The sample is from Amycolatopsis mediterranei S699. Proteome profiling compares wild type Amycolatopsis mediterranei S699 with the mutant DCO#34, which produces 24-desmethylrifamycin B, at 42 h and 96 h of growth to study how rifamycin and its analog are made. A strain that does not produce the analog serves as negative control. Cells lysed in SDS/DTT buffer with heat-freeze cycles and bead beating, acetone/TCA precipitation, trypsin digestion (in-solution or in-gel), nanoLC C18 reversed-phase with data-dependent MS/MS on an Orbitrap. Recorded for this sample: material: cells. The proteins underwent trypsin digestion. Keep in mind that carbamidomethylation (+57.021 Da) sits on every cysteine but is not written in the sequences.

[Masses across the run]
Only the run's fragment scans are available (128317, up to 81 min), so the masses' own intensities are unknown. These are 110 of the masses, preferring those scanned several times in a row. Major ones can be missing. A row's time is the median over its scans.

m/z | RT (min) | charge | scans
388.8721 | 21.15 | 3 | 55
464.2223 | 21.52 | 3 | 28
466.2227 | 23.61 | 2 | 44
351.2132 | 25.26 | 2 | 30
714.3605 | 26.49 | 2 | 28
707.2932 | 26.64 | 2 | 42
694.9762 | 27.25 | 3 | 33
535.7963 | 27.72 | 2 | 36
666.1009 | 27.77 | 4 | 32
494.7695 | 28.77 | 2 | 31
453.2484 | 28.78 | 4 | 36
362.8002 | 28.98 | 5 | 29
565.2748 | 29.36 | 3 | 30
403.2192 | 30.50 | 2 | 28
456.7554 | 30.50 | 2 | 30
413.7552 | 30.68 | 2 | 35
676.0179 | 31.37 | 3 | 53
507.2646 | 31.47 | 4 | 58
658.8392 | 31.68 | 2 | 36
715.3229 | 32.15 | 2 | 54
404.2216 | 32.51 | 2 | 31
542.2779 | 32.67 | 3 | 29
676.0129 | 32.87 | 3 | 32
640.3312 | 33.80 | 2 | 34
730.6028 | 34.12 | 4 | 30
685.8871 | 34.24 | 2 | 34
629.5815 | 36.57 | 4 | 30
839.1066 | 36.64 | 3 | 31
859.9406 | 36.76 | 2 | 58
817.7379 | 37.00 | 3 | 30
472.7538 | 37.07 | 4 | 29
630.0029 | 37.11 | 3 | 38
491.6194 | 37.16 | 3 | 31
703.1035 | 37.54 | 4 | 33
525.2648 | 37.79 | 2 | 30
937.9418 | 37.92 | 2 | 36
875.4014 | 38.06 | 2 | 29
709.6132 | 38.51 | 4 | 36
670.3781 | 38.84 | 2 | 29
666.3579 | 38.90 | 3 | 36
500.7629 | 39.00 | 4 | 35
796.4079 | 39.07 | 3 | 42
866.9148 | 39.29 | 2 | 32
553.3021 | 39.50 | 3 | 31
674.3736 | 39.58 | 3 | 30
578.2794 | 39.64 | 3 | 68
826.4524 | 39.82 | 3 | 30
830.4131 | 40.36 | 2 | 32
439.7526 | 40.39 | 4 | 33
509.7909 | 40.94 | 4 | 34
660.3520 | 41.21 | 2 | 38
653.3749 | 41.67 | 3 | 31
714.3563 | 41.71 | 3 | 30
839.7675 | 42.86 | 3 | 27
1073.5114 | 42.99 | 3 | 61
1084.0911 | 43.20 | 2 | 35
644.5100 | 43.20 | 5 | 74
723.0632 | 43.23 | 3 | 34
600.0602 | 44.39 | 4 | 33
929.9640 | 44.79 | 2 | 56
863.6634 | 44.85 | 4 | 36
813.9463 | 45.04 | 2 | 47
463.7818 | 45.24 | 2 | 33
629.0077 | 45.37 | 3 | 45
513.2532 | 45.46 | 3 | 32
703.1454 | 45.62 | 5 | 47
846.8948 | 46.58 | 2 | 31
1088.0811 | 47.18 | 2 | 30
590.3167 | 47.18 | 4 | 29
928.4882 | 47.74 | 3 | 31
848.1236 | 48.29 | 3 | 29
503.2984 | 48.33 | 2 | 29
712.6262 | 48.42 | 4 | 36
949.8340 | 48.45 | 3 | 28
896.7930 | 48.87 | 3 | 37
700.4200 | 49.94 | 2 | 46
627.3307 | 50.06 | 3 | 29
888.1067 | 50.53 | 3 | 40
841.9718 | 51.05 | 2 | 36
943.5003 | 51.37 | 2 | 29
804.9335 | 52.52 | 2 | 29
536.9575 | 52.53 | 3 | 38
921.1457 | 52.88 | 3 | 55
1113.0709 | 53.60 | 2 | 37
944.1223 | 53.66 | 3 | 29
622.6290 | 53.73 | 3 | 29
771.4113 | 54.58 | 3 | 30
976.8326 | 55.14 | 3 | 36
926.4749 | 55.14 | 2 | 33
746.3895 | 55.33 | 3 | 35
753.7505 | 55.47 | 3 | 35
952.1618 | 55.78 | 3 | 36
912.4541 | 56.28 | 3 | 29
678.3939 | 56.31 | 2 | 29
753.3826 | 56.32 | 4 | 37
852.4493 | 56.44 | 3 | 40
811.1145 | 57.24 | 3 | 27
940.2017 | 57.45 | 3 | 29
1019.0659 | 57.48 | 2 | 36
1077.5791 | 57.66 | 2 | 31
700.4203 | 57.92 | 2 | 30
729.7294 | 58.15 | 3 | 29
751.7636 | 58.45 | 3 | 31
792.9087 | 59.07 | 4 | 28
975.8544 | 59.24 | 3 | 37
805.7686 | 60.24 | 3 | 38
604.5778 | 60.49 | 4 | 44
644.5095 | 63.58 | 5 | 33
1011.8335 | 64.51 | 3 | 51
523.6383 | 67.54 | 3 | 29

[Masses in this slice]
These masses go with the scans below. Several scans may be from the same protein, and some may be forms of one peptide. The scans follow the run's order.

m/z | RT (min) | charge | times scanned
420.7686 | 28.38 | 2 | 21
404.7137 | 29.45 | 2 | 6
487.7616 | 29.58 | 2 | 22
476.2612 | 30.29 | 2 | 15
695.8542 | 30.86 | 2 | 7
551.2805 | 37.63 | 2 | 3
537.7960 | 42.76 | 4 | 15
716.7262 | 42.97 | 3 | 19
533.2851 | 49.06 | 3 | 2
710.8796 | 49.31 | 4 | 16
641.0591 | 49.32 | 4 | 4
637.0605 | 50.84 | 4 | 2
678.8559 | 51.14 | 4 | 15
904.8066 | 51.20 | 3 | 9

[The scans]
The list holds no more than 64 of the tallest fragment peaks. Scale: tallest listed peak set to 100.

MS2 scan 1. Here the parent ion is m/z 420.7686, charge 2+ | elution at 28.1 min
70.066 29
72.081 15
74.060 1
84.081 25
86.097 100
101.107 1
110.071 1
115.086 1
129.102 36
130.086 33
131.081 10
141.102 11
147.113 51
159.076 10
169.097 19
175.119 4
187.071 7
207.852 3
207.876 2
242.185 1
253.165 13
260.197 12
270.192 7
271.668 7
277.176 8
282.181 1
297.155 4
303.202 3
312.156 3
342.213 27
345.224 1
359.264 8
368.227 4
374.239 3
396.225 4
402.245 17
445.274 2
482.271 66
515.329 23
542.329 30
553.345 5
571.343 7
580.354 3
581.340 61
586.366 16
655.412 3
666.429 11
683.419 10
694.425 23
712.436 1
Ion assignments:
| m/z | ion |
|---|---|
| 70.066 | Imm-P |
| 72.081 | Imm-V |
| 84.081 | Imm-K-NH3 |
| 86.097 | Imm-L/I |
| 101.107 | Imm-K |
| 129.102 | y(1)-H2O |
| 130.086 | y(1)-NH3 |
| 147.113 | y(1) |
| 242.185 | y(2)-H2O |
| 253.165 | b(2)-NH3 |
| 260.197 | y(2) |
| 270.192 | b(2) |
| 312.156 | internal-PDV |
| 359.264 | y(3) |
| 482.271 | b(4) |
| 553.345 | a(5) |
| 571.343 | y(5) |
| 581.340 | b(5) |
| 666.429 | a(6) |
| 694.425 | b(6) |
Assignment: LRPDVLK
Confidence: 80%
Protein: Fructose-bisphosphate aldolase (RAM_46720, A0A9R0P7S0), if the peptide is right

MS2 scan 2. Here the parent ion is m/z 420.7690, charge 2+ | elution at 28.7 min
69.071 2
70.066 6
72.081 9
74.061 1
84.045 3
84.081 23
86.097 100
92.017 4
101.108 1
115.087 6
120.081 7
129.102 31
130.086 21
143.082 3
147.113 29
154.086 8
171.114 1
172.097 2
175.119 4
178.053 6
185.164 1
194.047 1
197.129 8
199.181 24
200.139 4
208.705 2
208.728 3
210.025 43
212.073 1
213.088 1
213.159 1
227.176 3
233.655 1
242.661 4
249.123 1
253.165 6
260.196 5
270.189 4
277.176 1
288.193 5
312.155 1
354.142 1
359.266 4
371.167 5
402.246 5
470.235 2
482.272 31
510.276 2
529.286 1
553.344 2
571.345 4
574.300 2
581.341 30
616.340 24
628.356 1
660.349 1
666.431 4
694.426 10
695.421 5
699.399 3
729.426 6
Ion assignments:
| m/z | ion |
|---|---|
| 70.066 | Imm-P |
| 72.081 | Imm-V |
| 84.081 | Imm-K-NH3 |
| 86.097 | Imm-L/I |
| 101.108 | Imm-K |
| 129.102 | y(1)-H2O |
| 130.086 | y(1)-NH3 |
| 147.113 | y(1) |
| 185.164 | internal-VL-CO |
| 213.088 | internal-PD |
| 213.159 | internal-VL |
| 253.165 | b(2)-NH3 |
| 260.196 | y(2) |
| 270.189 | b(2) |
| 312.155 | internal-PDV |
| 359.266 | y(3) |
| 482.272 | b(4) |
| 553.344 | a(5) |
| 571.345 | y(5) |
| 581.341 | b(5) |
| 666.431 | a(6) |
| 694.426 | b(6) |
Assignment: LRPDVLK
Confidence: 85%
Protein: Fructose-bisphosphate aldolase (RAM_46720, A0A9R0P7S0)

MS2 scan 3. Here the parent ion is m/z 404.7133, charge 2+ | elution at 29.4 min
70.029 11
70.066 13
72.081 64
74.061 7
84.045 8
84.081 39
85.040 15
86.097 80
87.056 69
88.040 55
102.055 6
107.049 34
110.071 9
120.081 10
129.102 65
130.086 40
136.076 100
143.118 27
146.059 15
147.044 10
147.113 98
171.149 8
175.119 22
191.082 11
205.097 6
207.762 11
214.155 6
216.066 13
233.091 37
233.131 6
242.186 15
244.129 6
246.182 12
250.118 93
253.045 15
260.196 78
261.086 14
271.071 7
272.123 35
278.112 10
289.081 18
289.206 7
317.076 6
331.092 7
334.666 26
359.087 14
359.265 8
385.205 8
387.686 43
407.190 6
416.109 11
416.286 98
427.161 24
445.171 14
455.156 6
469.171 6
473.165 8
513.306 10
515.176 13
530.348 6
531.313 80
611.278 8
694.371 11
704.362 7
Ion assignments:
| m/z | ion |
|---|---|
| 72.081 | Imm-V |
| 84.081 | Imm-K-NH3 |
| 86.097 | Imm-L/I |
| 87.056 | a(1) |
| 88.040 | Imm-D |
| 129.102 | y(1)-H2O |
| 130.086 | y(1)-NH3 |
| 136.076 | Imm-Y |
| 147.113 | y(1) |
| 242.186 | y(2)-H2O |
| 250.118 | a(2) |
| 260.196 | y(2) |
| 261.086 | b(2)-NH3 |
| 272.123 | internal-DGV |
| 278.112 | b(2) |
| 359.265 | y(3) |
| 385.205 | internal-DGVL |
| 416.286 | y(4) |
| 513.306 | y(5)-H2O |
| 531.313 | y(5) |
| 694.371 | y(6) |
Assignment: NYDGVLK
Confidence: 99%
Protein: Fructose-bisphosphate aldolase (RAM_46720, A0A9R0P7S0)

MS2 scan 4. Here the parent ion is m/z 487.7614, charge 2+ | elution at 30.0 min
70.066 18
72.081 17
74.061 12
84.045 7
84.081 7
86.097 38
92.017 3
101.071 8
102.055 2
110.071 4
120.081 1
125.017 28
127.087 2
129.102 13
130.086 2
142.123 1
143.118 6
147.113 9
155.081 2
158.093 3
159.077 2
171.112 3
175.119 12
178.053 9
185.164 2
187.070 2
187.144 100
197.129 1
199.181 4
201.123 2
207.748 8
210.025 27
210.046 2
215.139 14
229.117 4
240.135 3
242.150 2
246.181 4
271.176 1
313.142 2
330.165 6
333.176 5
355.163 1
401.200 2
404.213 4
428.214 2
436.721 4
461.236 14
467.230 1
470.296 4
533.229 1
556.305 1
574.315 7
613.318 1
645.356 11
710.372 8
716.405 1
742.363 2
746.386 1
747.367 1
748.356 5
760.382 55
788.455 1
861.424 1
Ion assignments:
| m/z | ion |
|---|---|
| 74.061 | a(1) |
| 84.045 | Imm-E-H2O |
| 84.081 | Imm-K-NH3 |
| 86.097 | Imm-L/I |
| 102.055 | Imm-E |
| 129.102 | y(1)-H2O |
| 130.086 | y(1)-NH3 |
| 143.118 | internal-LG-CO |
| 147.113 | y(1) |
| 159.077 | internal-DA-CO |
| 171.112 | internal-LG |
| 187.070 | internal-DA |
| 187.144 | a(2) |
| 197.129 | b(2)-H2O |
| 201.123 | internal-ID-CO |
| 215.139 | b(2) |
| 229.117 | internal-ID |
| 242.150 | internal-ALG |
| 330.165 | b(3) |
| 333.176 | y(3) |
| 401.200 | b(4) |
| 404.213 | y(4) |
| 461.236 | y(5) |
| 556.305 | y(6)-H2O |
| 574.315 | y(6) |
| 645.356 | y(7) |
| 760.382 | y(8) |
Assignment: TIDALGAGEK
Confidence: 99%
Protein: Fructose-bisphosphate aldolase (RAM_46720, A0A9R0P7S0)

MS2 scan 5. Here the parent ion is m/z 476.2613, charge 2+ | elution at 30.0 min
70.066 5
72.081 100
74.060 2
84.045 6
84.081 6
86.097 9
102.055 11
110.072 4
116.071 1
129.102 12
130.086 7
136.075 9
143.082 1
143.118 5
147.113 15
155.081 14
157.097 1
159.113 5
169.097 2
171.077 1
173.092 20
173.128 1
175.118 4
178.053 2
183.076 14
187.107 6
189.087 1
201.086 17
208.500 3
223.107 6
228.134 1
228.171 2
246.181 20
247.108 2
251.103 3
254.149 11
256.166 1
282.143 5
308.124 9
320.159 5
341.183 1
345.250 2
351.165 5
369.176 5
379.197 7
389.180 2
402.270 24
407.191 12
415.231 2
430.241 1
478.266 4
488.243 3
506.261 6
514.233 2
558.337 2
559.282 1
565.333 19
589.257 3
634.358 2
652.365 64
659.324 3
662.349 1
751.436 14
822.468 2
Ion assignments:
| m/z | ion |
|---|---|
| 72.081 | Imm-V |
| 84.045 | Imm-E-H2O |
| 84.081 | Imm-K-NH3 |
| 102.055 | a(1) |
| 129.102 | y(1)-H2O |
| 130.086 | y(1)-NH3 |
| 136.075 | Imm-Y |
| 147.113 | y(1) |
| 157.097 | internal-GV |
| 159.113 | internal-VS-CO |
| 169.097 | internal-VS-H2O |
| 173.092 | a(2) |
| 183.076 | b(2)-H2O |
| 187.107 | internal-VS |
| 201.086 | b(2) |
| 223.107 | internal-SY-CO |
| 228.171 | y(2)-H2O |
| 246.181 | y(2) |
| 251.103 | internal-SY |
| 256.166 | internal-GVV |
| 282.143 | b(3)-H2O |
| 308.124 | internal-SYG |
| 320.159 | internal-YGV |
| 345.250 | y(3) |
| 369.176 | b(4)-H2O |
| 402.270 | y(4) |
| 407.191 | internal-VSYG |
| 565.333 | y(5) |
| 589.257 | b(6)-H2O |
| 634.358 | y(6)-H2O |
| 652.365 | y(6) |
| 751.436 | y(7) |
| 822.468 | y(8) |
Assignment: EAVSYGVVK
Confidence: 99%
Protein: Fructose-bisphosphate aldolase (RAM_46720, A0A9R0P7S0)

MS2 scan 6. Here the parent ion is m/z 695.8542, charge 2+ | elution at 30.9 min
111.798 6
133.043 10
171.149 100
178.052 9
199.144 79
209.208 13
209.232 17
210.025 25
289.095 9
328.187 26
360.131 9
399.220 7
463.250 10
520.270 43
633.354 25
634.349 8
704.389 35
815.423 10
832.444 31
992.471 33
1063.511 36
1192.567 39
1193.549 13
Ion assignments:
| m/z | ion |
|---|---|
| 133.043 | Imm-C(cam) |
| 171.149 | a(2) |
| 199.144 | b(2) |
| 289.095 | internal-CQ |
| 328.187 | b(3) |
| 360.131 | internal-ACQ |
| 399.220 | b(4) |
| 463.250 | y(5) |
| 520.270 | y(6) |
| 633.354 | y(7) |
| 704.389 | y(8) |
| 815.423 | y(9)-NH3 |
| 832.444 | y(9) |
| 992.471 | y(10) |
| 1063.511 | y(11) |
| 1192.567 | y(12) |
Assignment: VVEACQALGSAGTK
Confidence: 99%
Protein: Fructose-bisphosphate aldolase (RAM_46720, A0A9R0P7S0)

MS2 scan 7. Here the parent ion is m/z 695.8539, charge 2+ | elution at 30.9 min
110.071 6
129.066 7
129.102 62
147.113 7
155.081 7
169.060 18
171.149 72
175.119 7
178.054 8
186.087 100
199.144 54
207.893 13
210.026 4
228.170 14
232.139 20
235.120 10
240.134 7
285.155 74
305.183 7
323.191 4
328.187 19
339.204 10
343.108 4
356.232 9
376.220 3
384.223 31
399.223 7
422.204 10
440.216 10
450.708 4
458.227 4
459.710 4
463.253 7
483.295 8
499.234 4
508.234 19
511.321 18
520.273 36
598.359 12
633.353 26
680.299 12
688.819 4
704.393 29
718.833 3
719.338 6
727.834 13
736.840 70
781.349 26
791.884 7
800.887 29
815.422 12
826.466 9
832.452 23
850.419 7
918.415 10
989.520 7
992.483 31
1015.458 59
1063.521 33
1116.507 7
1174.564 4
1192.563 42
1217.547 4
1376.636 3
The same precursor as scan 6 and at about the same time. The peaks in common include that scan's y(5), y(6), y(7), y(8), y(9), y(10), y(11) and y(12).
Ion assignments:
| m/z | ion |
|---|---|
| 129.102 | y(1)-H2O |
| 147.113 | y(1) |
| 171.149 | a(2) |
| 199.144 | b(2) |
| 305.183 | y(3) |
| 328.187 | b(3) |
| 376.220 | y(4) |
| 399.223 | b(4) |
| 463.253 | y(5) |
| 520.273 | y(6) |
| 633.353 | y(7) |
| 704.393 | y(8) |
| 815.422 | y(9)-NH3 |
| 832.452 | y(9) |
| 992.483 | y(10) |
| 1063.521 | y(11) |
| 1192.563 | y(12) |
Assignment: VVEACQALGSAGTK
Confidence: 99%
Protein: Fructose-bisphosphate aldolase (RAM_46720, A0A9R0P7S0)

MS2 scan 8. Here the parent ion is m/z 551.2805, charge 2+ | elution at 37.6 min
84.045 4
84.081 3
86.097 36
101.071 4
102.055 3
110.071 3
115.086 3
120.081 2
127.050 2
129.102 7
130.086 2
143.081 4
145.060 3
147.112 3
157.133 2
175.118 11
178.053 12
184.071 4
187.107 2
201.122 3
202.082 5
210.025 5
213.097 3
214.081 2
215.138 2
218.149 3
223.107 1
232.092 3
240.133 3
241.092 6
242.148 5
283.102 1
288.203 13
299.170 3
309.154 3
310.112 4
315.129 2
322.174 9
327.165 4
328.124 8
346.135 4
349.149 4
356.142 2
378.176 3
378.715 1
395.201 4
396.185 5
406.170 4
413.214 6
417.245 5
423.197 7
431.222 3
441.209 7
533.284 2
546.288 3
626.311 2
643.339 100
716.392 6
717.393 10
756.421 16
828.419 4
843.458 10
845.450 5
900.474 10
Ion assignments:
| m/z | ion |
|---|---|
| 84.045 | Imm-E-H2O |
| 86.097 | Imm-L/I |
| 102.055 | Imm-E |
| 127.050 | internal-GS-H2O |
| 145.060 | internal-GS |
| 175.118 | y(1) |
| 184.071 | b(3)-H2O |
| 201.122 | internal-SL |
| 202.082 | b(3) |
| 214.081 | internal-SGS-H2O |
| 232.092 | internal-SGS |
| 241.092 | b(4)-H2O |
| 288.203 | y(2) |
| 322.174 | y(5)++ |
| 328.124 | b(5)-H2O |
| 346.135 | b(5) |
| 356.142 | internal-PEE |
| 378.715 | y(6)++ |
| 417.245 | y(3) |
| 441.209 | b(6)-H2O |
| 546.288 | y(4) |
| 626.311 | y(5)-NH3 |
| 643.339 | y(5) |
| 756.421 | y(6) |
| 843.458 | y(7) |
| 900.474 | y(8) |
Assignment: GGSGSLPEEIR
Confidence: 99%
Protein: Fructose-bisphosphate aldolase (RAM_46720, A0A9R0P7S0)

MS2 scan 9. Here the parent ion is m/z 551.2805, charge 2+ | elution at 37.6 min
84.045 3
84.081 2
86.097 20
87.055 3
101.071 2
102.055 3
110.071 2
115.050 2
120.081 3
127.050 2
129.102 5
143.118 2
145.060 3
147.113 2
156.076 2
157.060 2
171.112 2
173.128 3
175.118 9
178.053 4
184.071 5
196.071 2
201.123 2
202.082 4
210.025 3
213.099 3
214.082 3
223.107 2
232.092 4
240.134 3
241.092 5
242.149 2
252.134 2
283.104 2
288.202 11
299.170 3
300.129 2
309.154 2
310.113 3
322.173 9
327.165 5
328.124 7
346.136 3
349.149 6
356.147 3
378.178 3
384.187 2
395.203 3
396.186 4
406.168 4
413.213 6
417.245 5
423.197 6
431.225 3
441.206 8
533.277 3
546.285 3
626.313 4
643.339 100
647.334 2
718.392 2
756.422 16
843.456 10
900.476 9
Same precursor as scan 8 and at about the same time. The peaks in common include that scan's y(2), y(3), y(4), y(5), y(5)++, y(6), y(7) and y(8).
Ion assignments:
| m/z | ion |
|---|---|
| 84.045 | Imm-E-H2O |
| 86.097 | Imm-L/I |
| 87.055 | a(2) |
| 102.055 | Imm-E |
| 115.050 | b(2) |
| 127.050 | internal-GS-H2O |
| 145.060 | internal-GS |
| 173.128 | internal-SL-CO |
| 175.118 | y(1) |
| 184.071 | b(3)-H2O |
| 201.123 | internal-SL |
| 202.082 | b(3) |
| 214.082 | internal-SGS-H2O |
| 232.092 | internal-SGS |
| 241.092 | b(4)-H2O |
| 288.202 | y(2) |
| 322.173 | y(5)++ |
| 328.124 | b(5)-H2O |
| 346.136 | b(5) |
| 356.147 | internal-PEE |
| 417.245 | y(3) |
| 441.206 | b(6)-H2O |
| 546.285 | y(4) |
| 626.313 | y(5)-NH3 |
| 643.339 | y(5) |
| 756.422 | y(6) |
| 843.456 | y(7) |
| 900.476 | y(8) |
Assignment: GGSGSLPEEIR
Confidence: 99%
Protein: Fructose-bisphosphate aldolase (RAM_46720, A0A9R0P7S0)

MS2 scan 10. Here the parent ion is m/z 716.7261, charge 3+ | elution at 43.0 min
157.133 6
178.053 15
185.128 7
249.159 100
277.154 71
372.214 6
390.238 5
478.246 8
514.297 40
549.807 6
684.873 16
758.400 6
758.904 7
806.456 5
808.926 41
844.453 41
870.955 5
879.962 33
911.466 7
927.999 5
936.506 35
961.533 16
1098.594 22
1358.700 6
Ion assignments:
| m/z | ion |
|---|---|
| 157.133 | internal-LA-CO |
| 185.128 | internal-LA |
| 249.159 | a(2) |
| 277.154 | b(2) |
| 390.238 | b(3) |
| 514.297 | y(5) |
| 549.807 | y(10)++ |
| 684.873 | y(13)++ |
| 758.400 | y(14)++ |
| 758.904 | y(14)++ 13C |
| 808.926 | y(15)++ |
| 844.453 | y(16)++ |
| 870.955 | y(17)-H2O++ |
| 879.962 | y(17)++ |
| 927.999 | y(18)-NH3++ |
| 936.506 | y(18)++ |
| 961.533 | y(9) |
| 1098.594 | y(10) |
Assignment: YLLAATFGNVHGVYKPGNVK
Confidence: 90%
Protein: Fructose-bisphosphate aldolase (RAM_46720, A0A9R0P7S0)

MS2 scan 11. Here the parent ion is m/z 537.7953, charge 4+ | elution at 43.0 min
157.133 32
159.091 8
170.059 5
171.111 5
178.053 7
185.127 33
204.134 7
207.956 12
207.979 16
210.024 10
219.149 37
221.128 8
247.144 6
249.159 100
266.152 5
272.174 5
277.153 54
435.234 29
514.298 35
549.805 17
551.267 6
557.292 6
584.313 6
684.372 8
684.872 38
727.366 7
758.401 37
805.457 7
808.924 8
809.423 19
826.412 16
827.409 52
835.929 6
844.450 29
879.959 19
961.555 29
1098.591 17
The same neutral mass as scan 10, at another charge and at about the same time. Shared peaks include that scan's y(9), y(10), y(10)++, y(13)++, y(14)++, y(15)++, y(16)++ and y(17)++.
Ion assignments:
| m/z | ion |
|---|---|
| 157.133 | internal-LA-CO |
| 185.127 | internal-LA |
| 249.159 | a(2) |
| 277.153 | b(2) |
| 514.298 | y(5) |
| 549.805 | y(10)++ |
| 684.872 | y(13)++ |
| 758.401 | y(14)++ |
| 805.457 | y(7) |
| 808.924 | y(15)++ |
| 809.423 | b(15)-NH3++ |
| 835.929 | y(16)-NH3++ |
| 844.450 | y(16)++ |
| 879.959 | y(17)++ |
| 961.555 | y(9) |
| 1098.591 | y(10) |
Assignment: YLLAATFGNVHGVYKPGNVK
Confidence: 99%
Protein: Fructose-bisphosphate aldolase (RAM_46720, A0A9R0P7S0)

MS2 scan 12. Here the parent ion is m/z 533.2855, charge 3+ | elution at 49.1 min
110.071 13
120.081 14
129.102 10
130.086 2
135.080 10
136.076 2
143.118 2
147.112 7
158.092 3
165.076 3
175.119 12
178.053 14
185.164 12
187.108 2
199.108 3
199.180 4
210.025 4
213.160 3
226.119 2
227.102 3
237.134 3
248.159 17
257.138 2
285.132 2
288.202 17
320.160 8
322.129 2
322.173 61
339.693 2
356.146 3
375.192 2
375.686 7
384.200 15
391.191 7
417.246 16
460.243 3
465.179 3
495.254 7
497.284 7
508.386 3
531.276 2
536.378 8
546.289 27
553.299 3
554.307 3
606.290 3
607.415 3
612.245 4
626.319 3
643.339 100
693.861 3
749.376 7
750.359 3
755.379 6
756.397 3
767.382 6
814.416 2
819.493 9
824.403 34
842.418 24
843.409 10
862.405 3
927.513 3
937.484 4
Against scan 8, this peptide measures about 496.29 Da heavier. The peaks in common include that scan's y(1), y(2), y(3), y(4), y(5) and y(5)++. Shifted by that mass: that scan's b(5) to 842.418 (b(9) here).
Ion assignments:
| m/z | ion |
|---|---|
| 110.071 | Imm-H |
| 120.081 | Imm-F |
| 158.092 | y(1)-NH3 |
| 175.119 | y(1) |
| 185.164 | a(2) |
| 199.108 | internal-PE-CO |
| 213.160 | b(2) |
| 227.102 | internal-PE |
| 257.138 | internal-FH-CO |
| 285.132 | internal-FH |
| 288.202 | y(2) |
| 322.173 | y(5)++ |
| 356.146 | internal-PEE |
| 384.200 | internal-VFH |
| 417.246 | y(3) |
| 497.284 | b(4) |
| 546.289 | y(4) |
| 554.307 | b(5) |
| 626.319 | y(5)-NH3 |
| 643.339 | y(5) |
| 755.379 | b(8) |
| 814.416 | a(9) |
| 824.403 | b(9)-H2O |
| 842.418 | b(9) |
| 937.484 | b(10)-H2O |
Assignment: LVFHGGSGSLPEEIR
Confidence: 99%
Protein: Fructose-bisphosphate aldolase (RAM_46720, A0A9R0P7S0)

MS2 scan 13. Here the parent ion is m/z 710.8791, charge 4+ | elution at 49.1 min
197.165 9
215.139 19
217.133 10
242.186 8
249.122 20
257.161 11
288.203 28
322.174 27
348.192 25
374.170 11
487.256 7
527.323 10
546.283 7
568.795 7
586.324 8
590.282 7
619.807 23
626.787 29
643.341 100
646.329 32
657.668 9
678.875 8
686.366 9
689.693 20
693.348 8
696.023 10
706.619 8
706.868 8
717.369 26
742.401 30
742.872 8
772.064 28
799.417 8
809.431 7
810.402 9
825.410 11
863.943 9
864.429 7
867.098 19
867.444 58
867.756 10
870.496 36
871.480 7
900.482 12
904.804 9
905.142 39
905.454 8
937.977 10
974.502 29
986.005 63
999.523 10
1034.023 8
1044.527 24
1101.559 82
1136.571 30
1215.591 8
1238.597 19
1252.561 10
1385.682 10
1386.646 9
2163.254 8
Relative to scan 12, the neutral mass is about 1242.65 Da heavier. Recurring here: scan 12's y(2), y(4), y(5) and y(5)++.
Ion assignments:
| m/z | ion |
|---|---|
| 242.186 | b(2) |
| 288.203 | y(2) |
| 322.174 | y(5)++ |
| 374.170 | internal-PFE |
| 487.256 | internal-PFEL |
| 527.323 | b(5) |
| 546.283 | y(4) |
| 586.324 | internal-PFELV |
| 619.807 | y(12)++ |
| 643.341 | y(5) |
| 657.668 | y(18)+++ |
| 678.875 | b(13)++ |
| 693.348 | y(13)++ |
| 706.619 | p-NH3++++ |
| 706.868 | p-NH3++++ 13C |
| 742.401 | b(8) |
| 742.872 | y(14)++ |
| 772.064 | y(22)+++ |
| 799.417 | y(15)++ |
| 810.402 | y(23)+++ |
| 863.943 | y(16)++ |
| 867.098 | y(25)+++ |
| 870.496 | b(9) |
| 900.482 | y(8) |
| 904.804 | y(26)+++ |
| 986.005 | y(18)++ |
| 999.523 | b(20)++ |
| 1034.023 | b(21)-H2O++ |
| 1044.527 | y(10) |
| 1101.559 | y(11) |
| 1238.597 | y(12) |
| 1385.682 | y(13) |
Assignment: KLGLDAGSKPFELVFHGGSGSLPEEIR
Confidence: 99%
Protein: Fructose-bisphosphate aldolase (RAM_46720, A0A9R0P7S0)

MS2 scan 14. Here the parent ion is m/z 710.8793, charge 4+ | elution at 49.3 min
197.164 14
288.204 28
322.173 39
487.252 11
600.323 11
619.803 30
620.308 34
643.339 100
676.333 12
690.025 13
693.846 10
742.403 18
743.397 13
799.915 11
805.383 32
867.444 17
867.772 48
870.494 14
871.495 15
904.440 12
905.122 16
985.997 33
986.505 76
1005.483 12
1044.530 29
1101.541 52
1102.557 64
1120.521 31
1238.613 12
Same precursor as scan 13 and at about the same time. The peaks in common include that scan's y(2), y(5), y(5)++, y(10), y(11), y(12), y(12)++ and y(18)++.
Ion assignments:
| m/z | ion |
|---|---|
| 288.204 | y(2) |
| 322.173 | y(5)++ |
| 487.252 | internal-PFEL |
| 619.803 | y(12)++ |
| 620.308 | y(12)++ 13C |
| 643.339 | y(5) |
| 742.403 | b(8) |
| 870.494 | b(9) |
| 871.495 | b(9) 13C |
| 985.997 | y(18)++ |
| 986.505 | y(18)++ 13C |
| 1044.530 | y(10) |
| 1101.541 | y(11) |
| 1238.613 | y(12) |
Assignment: KLGLDAGSKPFELVFHGGSGSLPEEIR
Confidence: 90%
Protein: Fructose-bisphosphate aldolase (RAM_46720, A0A9R0P7S0)

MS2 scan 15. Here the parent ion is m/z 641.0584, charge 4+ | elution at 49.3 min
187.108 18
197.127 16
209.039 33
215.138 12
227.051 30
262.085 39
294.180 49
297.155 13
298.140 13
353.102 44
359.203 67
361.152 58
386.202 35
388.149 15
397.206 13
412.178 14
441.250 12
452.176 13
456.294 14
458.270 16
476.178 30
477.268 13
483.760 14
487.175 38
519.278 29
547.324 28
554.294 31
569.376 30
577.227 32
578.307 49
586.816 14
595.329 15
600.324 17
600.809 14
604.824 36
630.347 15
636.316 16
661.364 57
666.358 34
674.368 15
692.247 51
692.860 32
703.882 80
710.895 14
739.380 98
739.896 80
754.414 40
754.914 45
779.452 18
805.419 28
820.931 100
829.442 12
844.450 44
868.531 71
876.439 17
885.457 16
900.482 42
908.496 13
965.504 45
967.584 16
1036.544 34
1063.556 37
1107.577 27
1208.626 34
Ion assignments:
| m/z | ion |
|---|---|
| 262.085 | b(2) |
| 294.180 | y(2) |
| 297.155 | b(3)-CH4SO |
| 361.152 | b(3) |
| 412.178 | b(4)-CH4SO |
| 441.250 | y(3) |
| 476.178 | b(4) |
| 577.227 | b(5) |
| 578.307 | y(4) |
| 630.347 | y(10)++ |
| 692.247 | b(6) |
| 703.882 | y(11)++ |
| 820.931 | y(13)++ |
| 876.439 | y(14)-NH3++ |
Assignment: M[+15.9949]NVDTDTQYAFTRPIVDHFFK
Confidence: 99%
Protein: Fructose-bisphosphate aldolase (RAM_46720, A0A9R0P7S0)

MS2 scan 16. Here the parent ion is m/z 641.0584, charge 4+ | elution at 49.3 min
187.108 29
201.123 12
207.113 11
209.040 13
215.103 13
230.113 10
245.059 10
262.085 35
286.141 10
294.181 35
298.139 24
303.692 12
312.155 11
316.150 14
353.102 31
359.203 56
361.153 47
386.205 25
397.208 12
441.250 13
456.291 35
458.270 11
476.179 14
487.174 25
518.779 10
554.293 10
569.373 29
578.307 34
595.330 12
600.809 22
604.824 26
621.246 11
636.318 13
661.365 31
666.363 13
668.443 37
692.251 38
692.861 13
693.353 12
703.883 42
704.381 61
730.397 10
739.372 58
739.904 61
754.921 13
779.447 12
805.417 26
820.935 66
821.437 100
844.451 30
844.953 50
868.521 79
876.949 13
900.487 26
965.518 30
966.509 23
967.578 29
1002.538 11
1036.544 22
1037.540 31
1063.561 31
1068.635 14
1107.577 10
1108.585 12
Same precursor as scan 15 and at about the same time. Recurring here: scan 15's b(3), b(4), b(6), y(2), y(3), y(4), y(11)++ and y(13)++.
Ion assignments:
| m/z | ion |
|---|---|
| 245.059 | b(2)-NH3 |
| 262.085 | b(2) |
| 294.181 | y(2) |
| 298.139 | internal-VDT-H2O |
| 316.150 | internal-VDT |
| 361.153 | b(3) |
| 441.250 | y(3) |
| 476.179 | b(4) |
| 578.307 | y(4) |
| 692.251 | b(6) |
| 703.883 | y(11)++ |
| 704.381 | y(11)++ 13C |
| 730.397 | y(12)-H2O++ |
| 820.935 | y(13)++ |
| 821.437 | y(13)++ 13C |
| 1002.538 | y(8) |
Assignment: M[+15.9949]NVDTDTQYAFTRPIVDHFFK
Confidence: 99%
Protein: Fructose-bisphosphate aldolase (RAM_46720, A0A9R0P7S0)

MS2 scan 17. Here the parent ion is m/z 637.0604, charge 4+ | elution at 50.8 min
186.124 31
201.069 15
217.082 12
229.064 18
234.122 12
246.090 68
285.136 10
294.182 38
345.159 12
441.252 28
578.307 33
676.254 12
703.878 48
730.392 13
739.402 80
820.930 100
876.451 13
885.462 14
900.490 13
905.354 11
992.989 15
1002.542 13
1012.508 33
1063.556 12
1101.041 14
Against scan 15, this peptide measures about 15.99 Da lighter. The peaks in common include that scan's y(2), y(3), y(4), y(11)++ and y(13)++. Shifted by that mass: scan 15's b(2) to 246.090, b(3) to 345.159, b(6) to 676.254.
Ion assignments:
| m/z | ion |
|---|---|
| 217.082 | internal-DT |
| 229.064 | b(2)-NH3 |
| 246.090 | b(2) |
| 285.136 | internal-HF |
| 294.182 | y(2) |
| 345.159 | b(3) |
| 441.252 | y(3) |
| 578.307 | y(4) |
| 676.254 | b(6) |
| 703.878 | y(11)++ |
| 730.392 | y(12)-H2O++ |
| 739.402 | y(12)++ |
| 820.930 | y(13)++ |
| 876.451 | y(14)-NH3++ |
| 905.354 | b(8) |
| 992.989 | y(16)++ |
| 1002.542 | y(8) |
| 1101.041 | y(18)++ |
Assignment: MNVDTDTQYAFTRPIVDHFFK
Confidence: 99%
Protein: Fructose-bisphosphate aldolase (RAM_46720, A0A9R0P7S0)

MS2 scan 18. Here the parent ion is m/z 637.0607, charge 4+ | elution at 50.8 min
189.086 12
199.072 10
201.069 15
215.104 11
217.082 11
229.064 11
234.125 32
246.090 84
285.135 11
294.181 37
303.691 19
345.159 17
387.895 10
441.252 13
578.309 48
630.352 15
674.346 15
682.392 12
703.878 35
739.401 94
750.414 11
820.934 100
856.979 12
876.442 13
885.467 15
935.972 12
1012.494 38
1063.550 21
The same precursor as scan 17 and at about the same time. Shared peaks include scan 17's b(2), b(3), y(2), y(3), y(4), y(11)++, y(12)++ and y(13)++.
Ion assignments:
| m/z | ion |
|---|---|
| 189.086 | internal-DT-CO |
| 199.072 | internal-DT-H2O |
| 215.104 | internal-VD |
| 217.082 | internal-DT |
| 229.064 | b(2)-NH3 |
| 246.090 | b(2) |
| 285.135 | internal-HF |
| 294.181 | y(2) |
| 345.159 | b(3) |
| 441.252 | y(3) |
| 578.309 | y(4) |
| 630.352 | y(10)++ |
| 703.878 | y(11)++ |
| 739.401 | y(12)++ |
| 820.934 | y(13)++ |
| 876.442 | y(14)-NH3++ |
Assignment: MNVDTDTQYAFTRPIVDHFFK
Confidence: 90%
Protein: Fructose-bisphosphate aldolase (RAM_46720, A0A9R0P7S0)

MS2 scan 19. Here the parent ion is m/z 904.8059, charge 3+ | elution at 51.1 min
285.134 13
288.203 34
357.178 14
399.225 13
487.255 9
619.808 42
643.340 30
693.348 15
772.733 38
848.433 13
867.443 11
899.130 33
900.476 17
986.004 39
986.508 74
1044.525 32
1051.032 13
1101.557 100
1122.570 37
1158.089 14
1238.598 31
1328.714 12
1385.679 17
Relative to scan 13, the neutral mass is about 128.09 Da lighter. The peaks in common include that scan's y(8), y(10), y(11), y(12), y(12)++, y(13), y(13)++ and y(18)++. Moved by the same mass: that scan's b(5) to 399.225 (b(4) here).
Ion assignments:
| m/z | ion |
|---|---|
| 285.134 | internal-FH |
| 288.203 | y(2) |
| 357.178 | internal-GLDA |
| 399.225 | b(4) |
| 487.255 | internal-PFEL |
| 619.808 | y(12)++ |
| 643.340 | y(5) |
| 693.348 | y(13)++ |
| 899.130 | p-NH3+++ |
| 900.476 | y(8) |
| 986.004 | y(18)++ |
| 986.508 | y(18)++ 13C |
| 1044.525 | y(10) |
| 1101.557 | y(11) |
| 1238.598 | y(12) |
| 1385.679 | y(13) |
Assignment: LGLDAGSKPFELVFHGGSGSLPEEIR
Confidence: 90%
Protein: Fructose-bisphosphate aldolase (RAM_46720, A0A9R0P7S0)

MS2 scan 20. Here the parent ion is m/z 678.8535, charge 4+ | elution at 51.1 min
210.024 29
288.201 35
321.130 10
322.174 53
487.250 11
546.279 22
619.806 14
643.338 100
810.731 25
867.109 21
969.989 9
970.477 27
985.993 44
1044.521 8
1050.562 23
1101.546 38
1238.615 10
Same neutral mass as scan 19, in a different charge state and at about the same time. Shared peaks include that scan's y(2), y(5), y(10), y(11), y(12), y(12)++ and y(18)++.
Ion assignments:
| m/z | ion |
|---|---|
| 288.201 | y(2) |
| 322.174 | y(5)++ |
| 487.250 | internal-PFEL |
| 546.279 | y(4) |
| 619.806 | y(12)++ |
| 643.338 | y(5) |
| 867.109 | y(25)+++ |
| 969.989 | b(20)-H2O++ |
| 970.477 | y(9)-NH3 |
| 985.993 | y(18)++ |
| 1044.521 | y(10) |
| 1101.546 | y(11) |
| 1238.615 | y(12) |
Assignment: LGLDAGSKPFELVFHGGSGSLPEEIR
Confidence: 90%
Protein: Fructose-bisphosphate aldolase (RAM_46720, A0A9R0P7S0)

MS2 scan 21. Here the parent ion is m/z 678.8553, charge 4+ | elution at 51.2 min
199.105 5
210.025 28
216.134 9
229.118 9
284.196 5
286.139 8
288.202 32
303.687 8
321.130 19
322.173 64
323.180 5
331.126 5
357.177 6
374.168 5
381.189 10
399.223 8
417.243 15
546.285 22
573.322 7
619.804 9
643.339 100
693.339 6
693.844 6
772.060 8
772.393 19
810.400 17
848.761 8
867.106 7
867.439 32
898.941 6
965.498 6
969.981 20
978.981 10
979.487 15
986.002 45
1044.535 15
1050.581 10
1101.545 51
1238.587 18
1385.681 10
Same neutral mass as scan 19, in a different charge state and at about the same time. The peaks in common include that scan's y(5), y(10), y(11), y(12), y(12)++, y(13), y(13)++ and y(18)++.
Ion assignments:
| m/z | ion |
|---|---|
| 216.134 | internal-SK |
| 229.118 | internal-LD |
| 284.196 | b(3) |
| 286.139 | internal-GLD |
| 288.202 | y(2) |
| 322.173 | y(5)++ |
| 331.126 | internal-DAGS |
| 357.177 | internal-GLDA |
| 374.168 | internal-PFE |
| 399.223 | b(4) |
| 417.243 | y(3) |
| 546.285 | y(4) |
| 619.804 | y(12)++ |
| 643.339 | y(5) |
| 693.339 | y(13)++ |
| 693.844 | y(13)++ 13C |
| 772.060 | y(22)+++ |
| 772.393 | y(22)+++ 13C |
| 810.400 | y(23)+++ |
| 867.106 | y(25)+++ |
| 969.981 | b(20)-H2O++ |
| 978.981 | b(20)++ |
| 979.487 | b(20)++ 13C |
| 986.002 | y(18)++ |
| 1044.535 | y(10) |
| 1101.545 | y(11) |
| 1238.587 | y(12) |
| 1385.681 | y(13) |
Assignment: LGLDAGSKPFELVFHGGSGSLPEEIR
Confidence: 99%
Protein: Fructose-bisphosphate aldolase (RAM_46720, A0A9R0P7S0)

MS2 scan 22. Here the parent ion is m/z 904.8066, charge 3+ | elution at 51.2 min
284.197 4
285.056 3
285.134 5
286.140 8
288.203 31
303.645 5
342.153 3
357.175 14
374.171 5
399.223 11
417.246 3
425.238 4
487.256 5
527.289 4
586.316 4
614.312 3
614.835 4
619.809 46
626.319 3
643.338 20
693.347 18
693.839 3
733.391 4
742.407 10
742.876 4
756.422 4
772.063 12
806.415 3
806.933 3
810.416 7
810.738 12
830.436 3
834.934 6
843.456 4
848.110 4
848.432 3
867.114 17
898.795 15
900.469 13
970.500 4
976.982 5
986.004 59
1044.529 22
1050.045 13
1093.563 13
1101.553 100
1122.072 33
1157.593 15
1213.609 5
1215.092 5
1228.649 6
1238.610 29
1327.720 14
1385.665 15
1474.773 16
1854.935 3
The same precursor as scan 19 and at about the same time. Shared peaks include that scan's y(8), y(10), y(11), y(12), y(12)++, y(13), y(13)++ and y(18)++.
Ion assignments:
| m/z | ion |
|---|---|
| 284.197 | b(3) |
| 285.134 | internal-FH |
| 286.140 | internal-GLD |
| 288.203 | y(2) |
| 342.153 | internal-FHG |
| 357.175 | internal-GLDA |
| 374.171 | internal-PFE |
| 399.223 | b(4) |
| 417.246 | y(3) |
| 487.256 | internal-PFEL |
| 527.289 | b(6) |
| 586.316 | a(7) |
| 614.312 | b(7) |
| 614.835 | b(12)++ |
| 619.809 | y(12)++ |
| 626.319 | y(5)-NH3 |
| 643.338 | y(5) |
| 693.347 | y(13)++ |
| 733.391 | internal-PFELVF |
| 742.407 | b(8) |
| 742.876 | y(14)++ |
| 756.422 | y(6) |
| 806.415 | b(15)++ |
| 834.934 | b(16)++ |
| 843.456 | y(7) |
| 898.795 | p-H2O+++ |
| 900.469 | y(8) |
| 976.982 | y(18)-H2O++ |
| 986.004 | y(18)++ |
| 1044.529 | y(10) |
| 1050.045 | y(19)++ |
| 1093.563 | y(20)++ |
| 1101.553 | y(11) |
| 1122.072 | y(21)++ |
| 1157.593 | y(22)++ |
| 1215.092 | y(23)++ |
| 1228.649 | b(12) |
| 1238.610 | y(12) |
| 1327.720 | b(13) |
| 1385.665 | y(13) |
| 1474.773 | b(14) |
Assignment: LGLDAGSKPFELVFHGGSGSLPEEIR
Confidence: 99%
Protein: Fructose-bisphosphate aldolase (RAM_46720, A0A9R0P7S0)

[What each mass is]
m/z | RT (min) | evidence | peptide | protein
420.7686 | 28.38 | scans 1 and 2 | LRPDVLK | Fructose-bisphosphate aldolase (A0A9R0P7S0)
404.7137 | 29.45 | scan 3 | NYDGVLK | Fructose-bisphosphate aldolase (A0A9R0P7S0)
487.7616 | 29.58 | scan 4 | TIDALGAGEK | Fructose-bisphosphate aldolase (A0A9R0P7S0)
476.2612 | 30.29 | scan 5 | EAVSYGVVK | Fructose-bisphosphate aldolase (A0A9R0P7S0)
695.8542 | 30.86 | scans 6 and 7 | VVEACQALGSAGTK | Fructose-bisphosphate aldolase (A0A9R0P7S0)
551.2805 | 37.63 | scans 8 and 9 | GGSGSLPEEIR | Fructose-bisphosphate aldolase (A0A9R0P7S0)
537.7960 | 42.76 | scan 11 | YLLAATFGNVHGVYKPGNVK | Fructose-bisphosphate aldolase (A0A9R0P7S0)
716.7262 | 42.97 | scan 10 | YLLAATFGNVHGVYKPGNVK | Fructose-bisphosphate aldolase (A0A9R0P7S0)
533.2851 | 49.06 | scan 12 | LVFHGGSGSLPEEIR | Fructose-bisphosphate aldolase (A0A9R0P7S0)
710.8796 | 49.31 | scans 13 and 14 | KLGLDAGSKPFELVFHGGSGSLPEEIR | Fructose-bisphosphate aldolase (A0A9R0P7S0)
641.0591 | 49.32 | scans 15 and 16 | M[+15.9949]NVDTDTQYAFTRPIVDHFFK | Fructose-bisphosphate aldolase (A0A9R0P7S0)
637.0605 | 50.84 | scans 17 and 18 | MNVDTDTQYAFTRPIVDHFFK | Fructose-bisphosphate aldolase (A0A9R0P7S0)
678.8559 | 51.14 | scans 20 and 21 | LGLDAGSKPFELVFHGGSGSLPEEIR | Fructose-bisphosphate aldolase (A0A9R0P7S0)
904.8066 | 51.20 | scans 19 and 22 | LGLDAGSKPFELVFHGGSGSLPEEIR | Fructose-bisphosphate aldolase (A0A9R0P7S0)

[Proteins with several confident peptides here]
- Scans 2, 3, 4, 5, 6, 7, 8, 9, 10, 11, 12, 13, 14, 15, 16, 17, 18, 19, 20, 21 and 22: 11 peptides of Fructose-bisphosphate aldolase (RAM_46720, A0A9R0P7S0). These scans cover residues 190-199, 202-228, 237-300 and 328-341 of its 343 residues. Scan 1 may belong here too.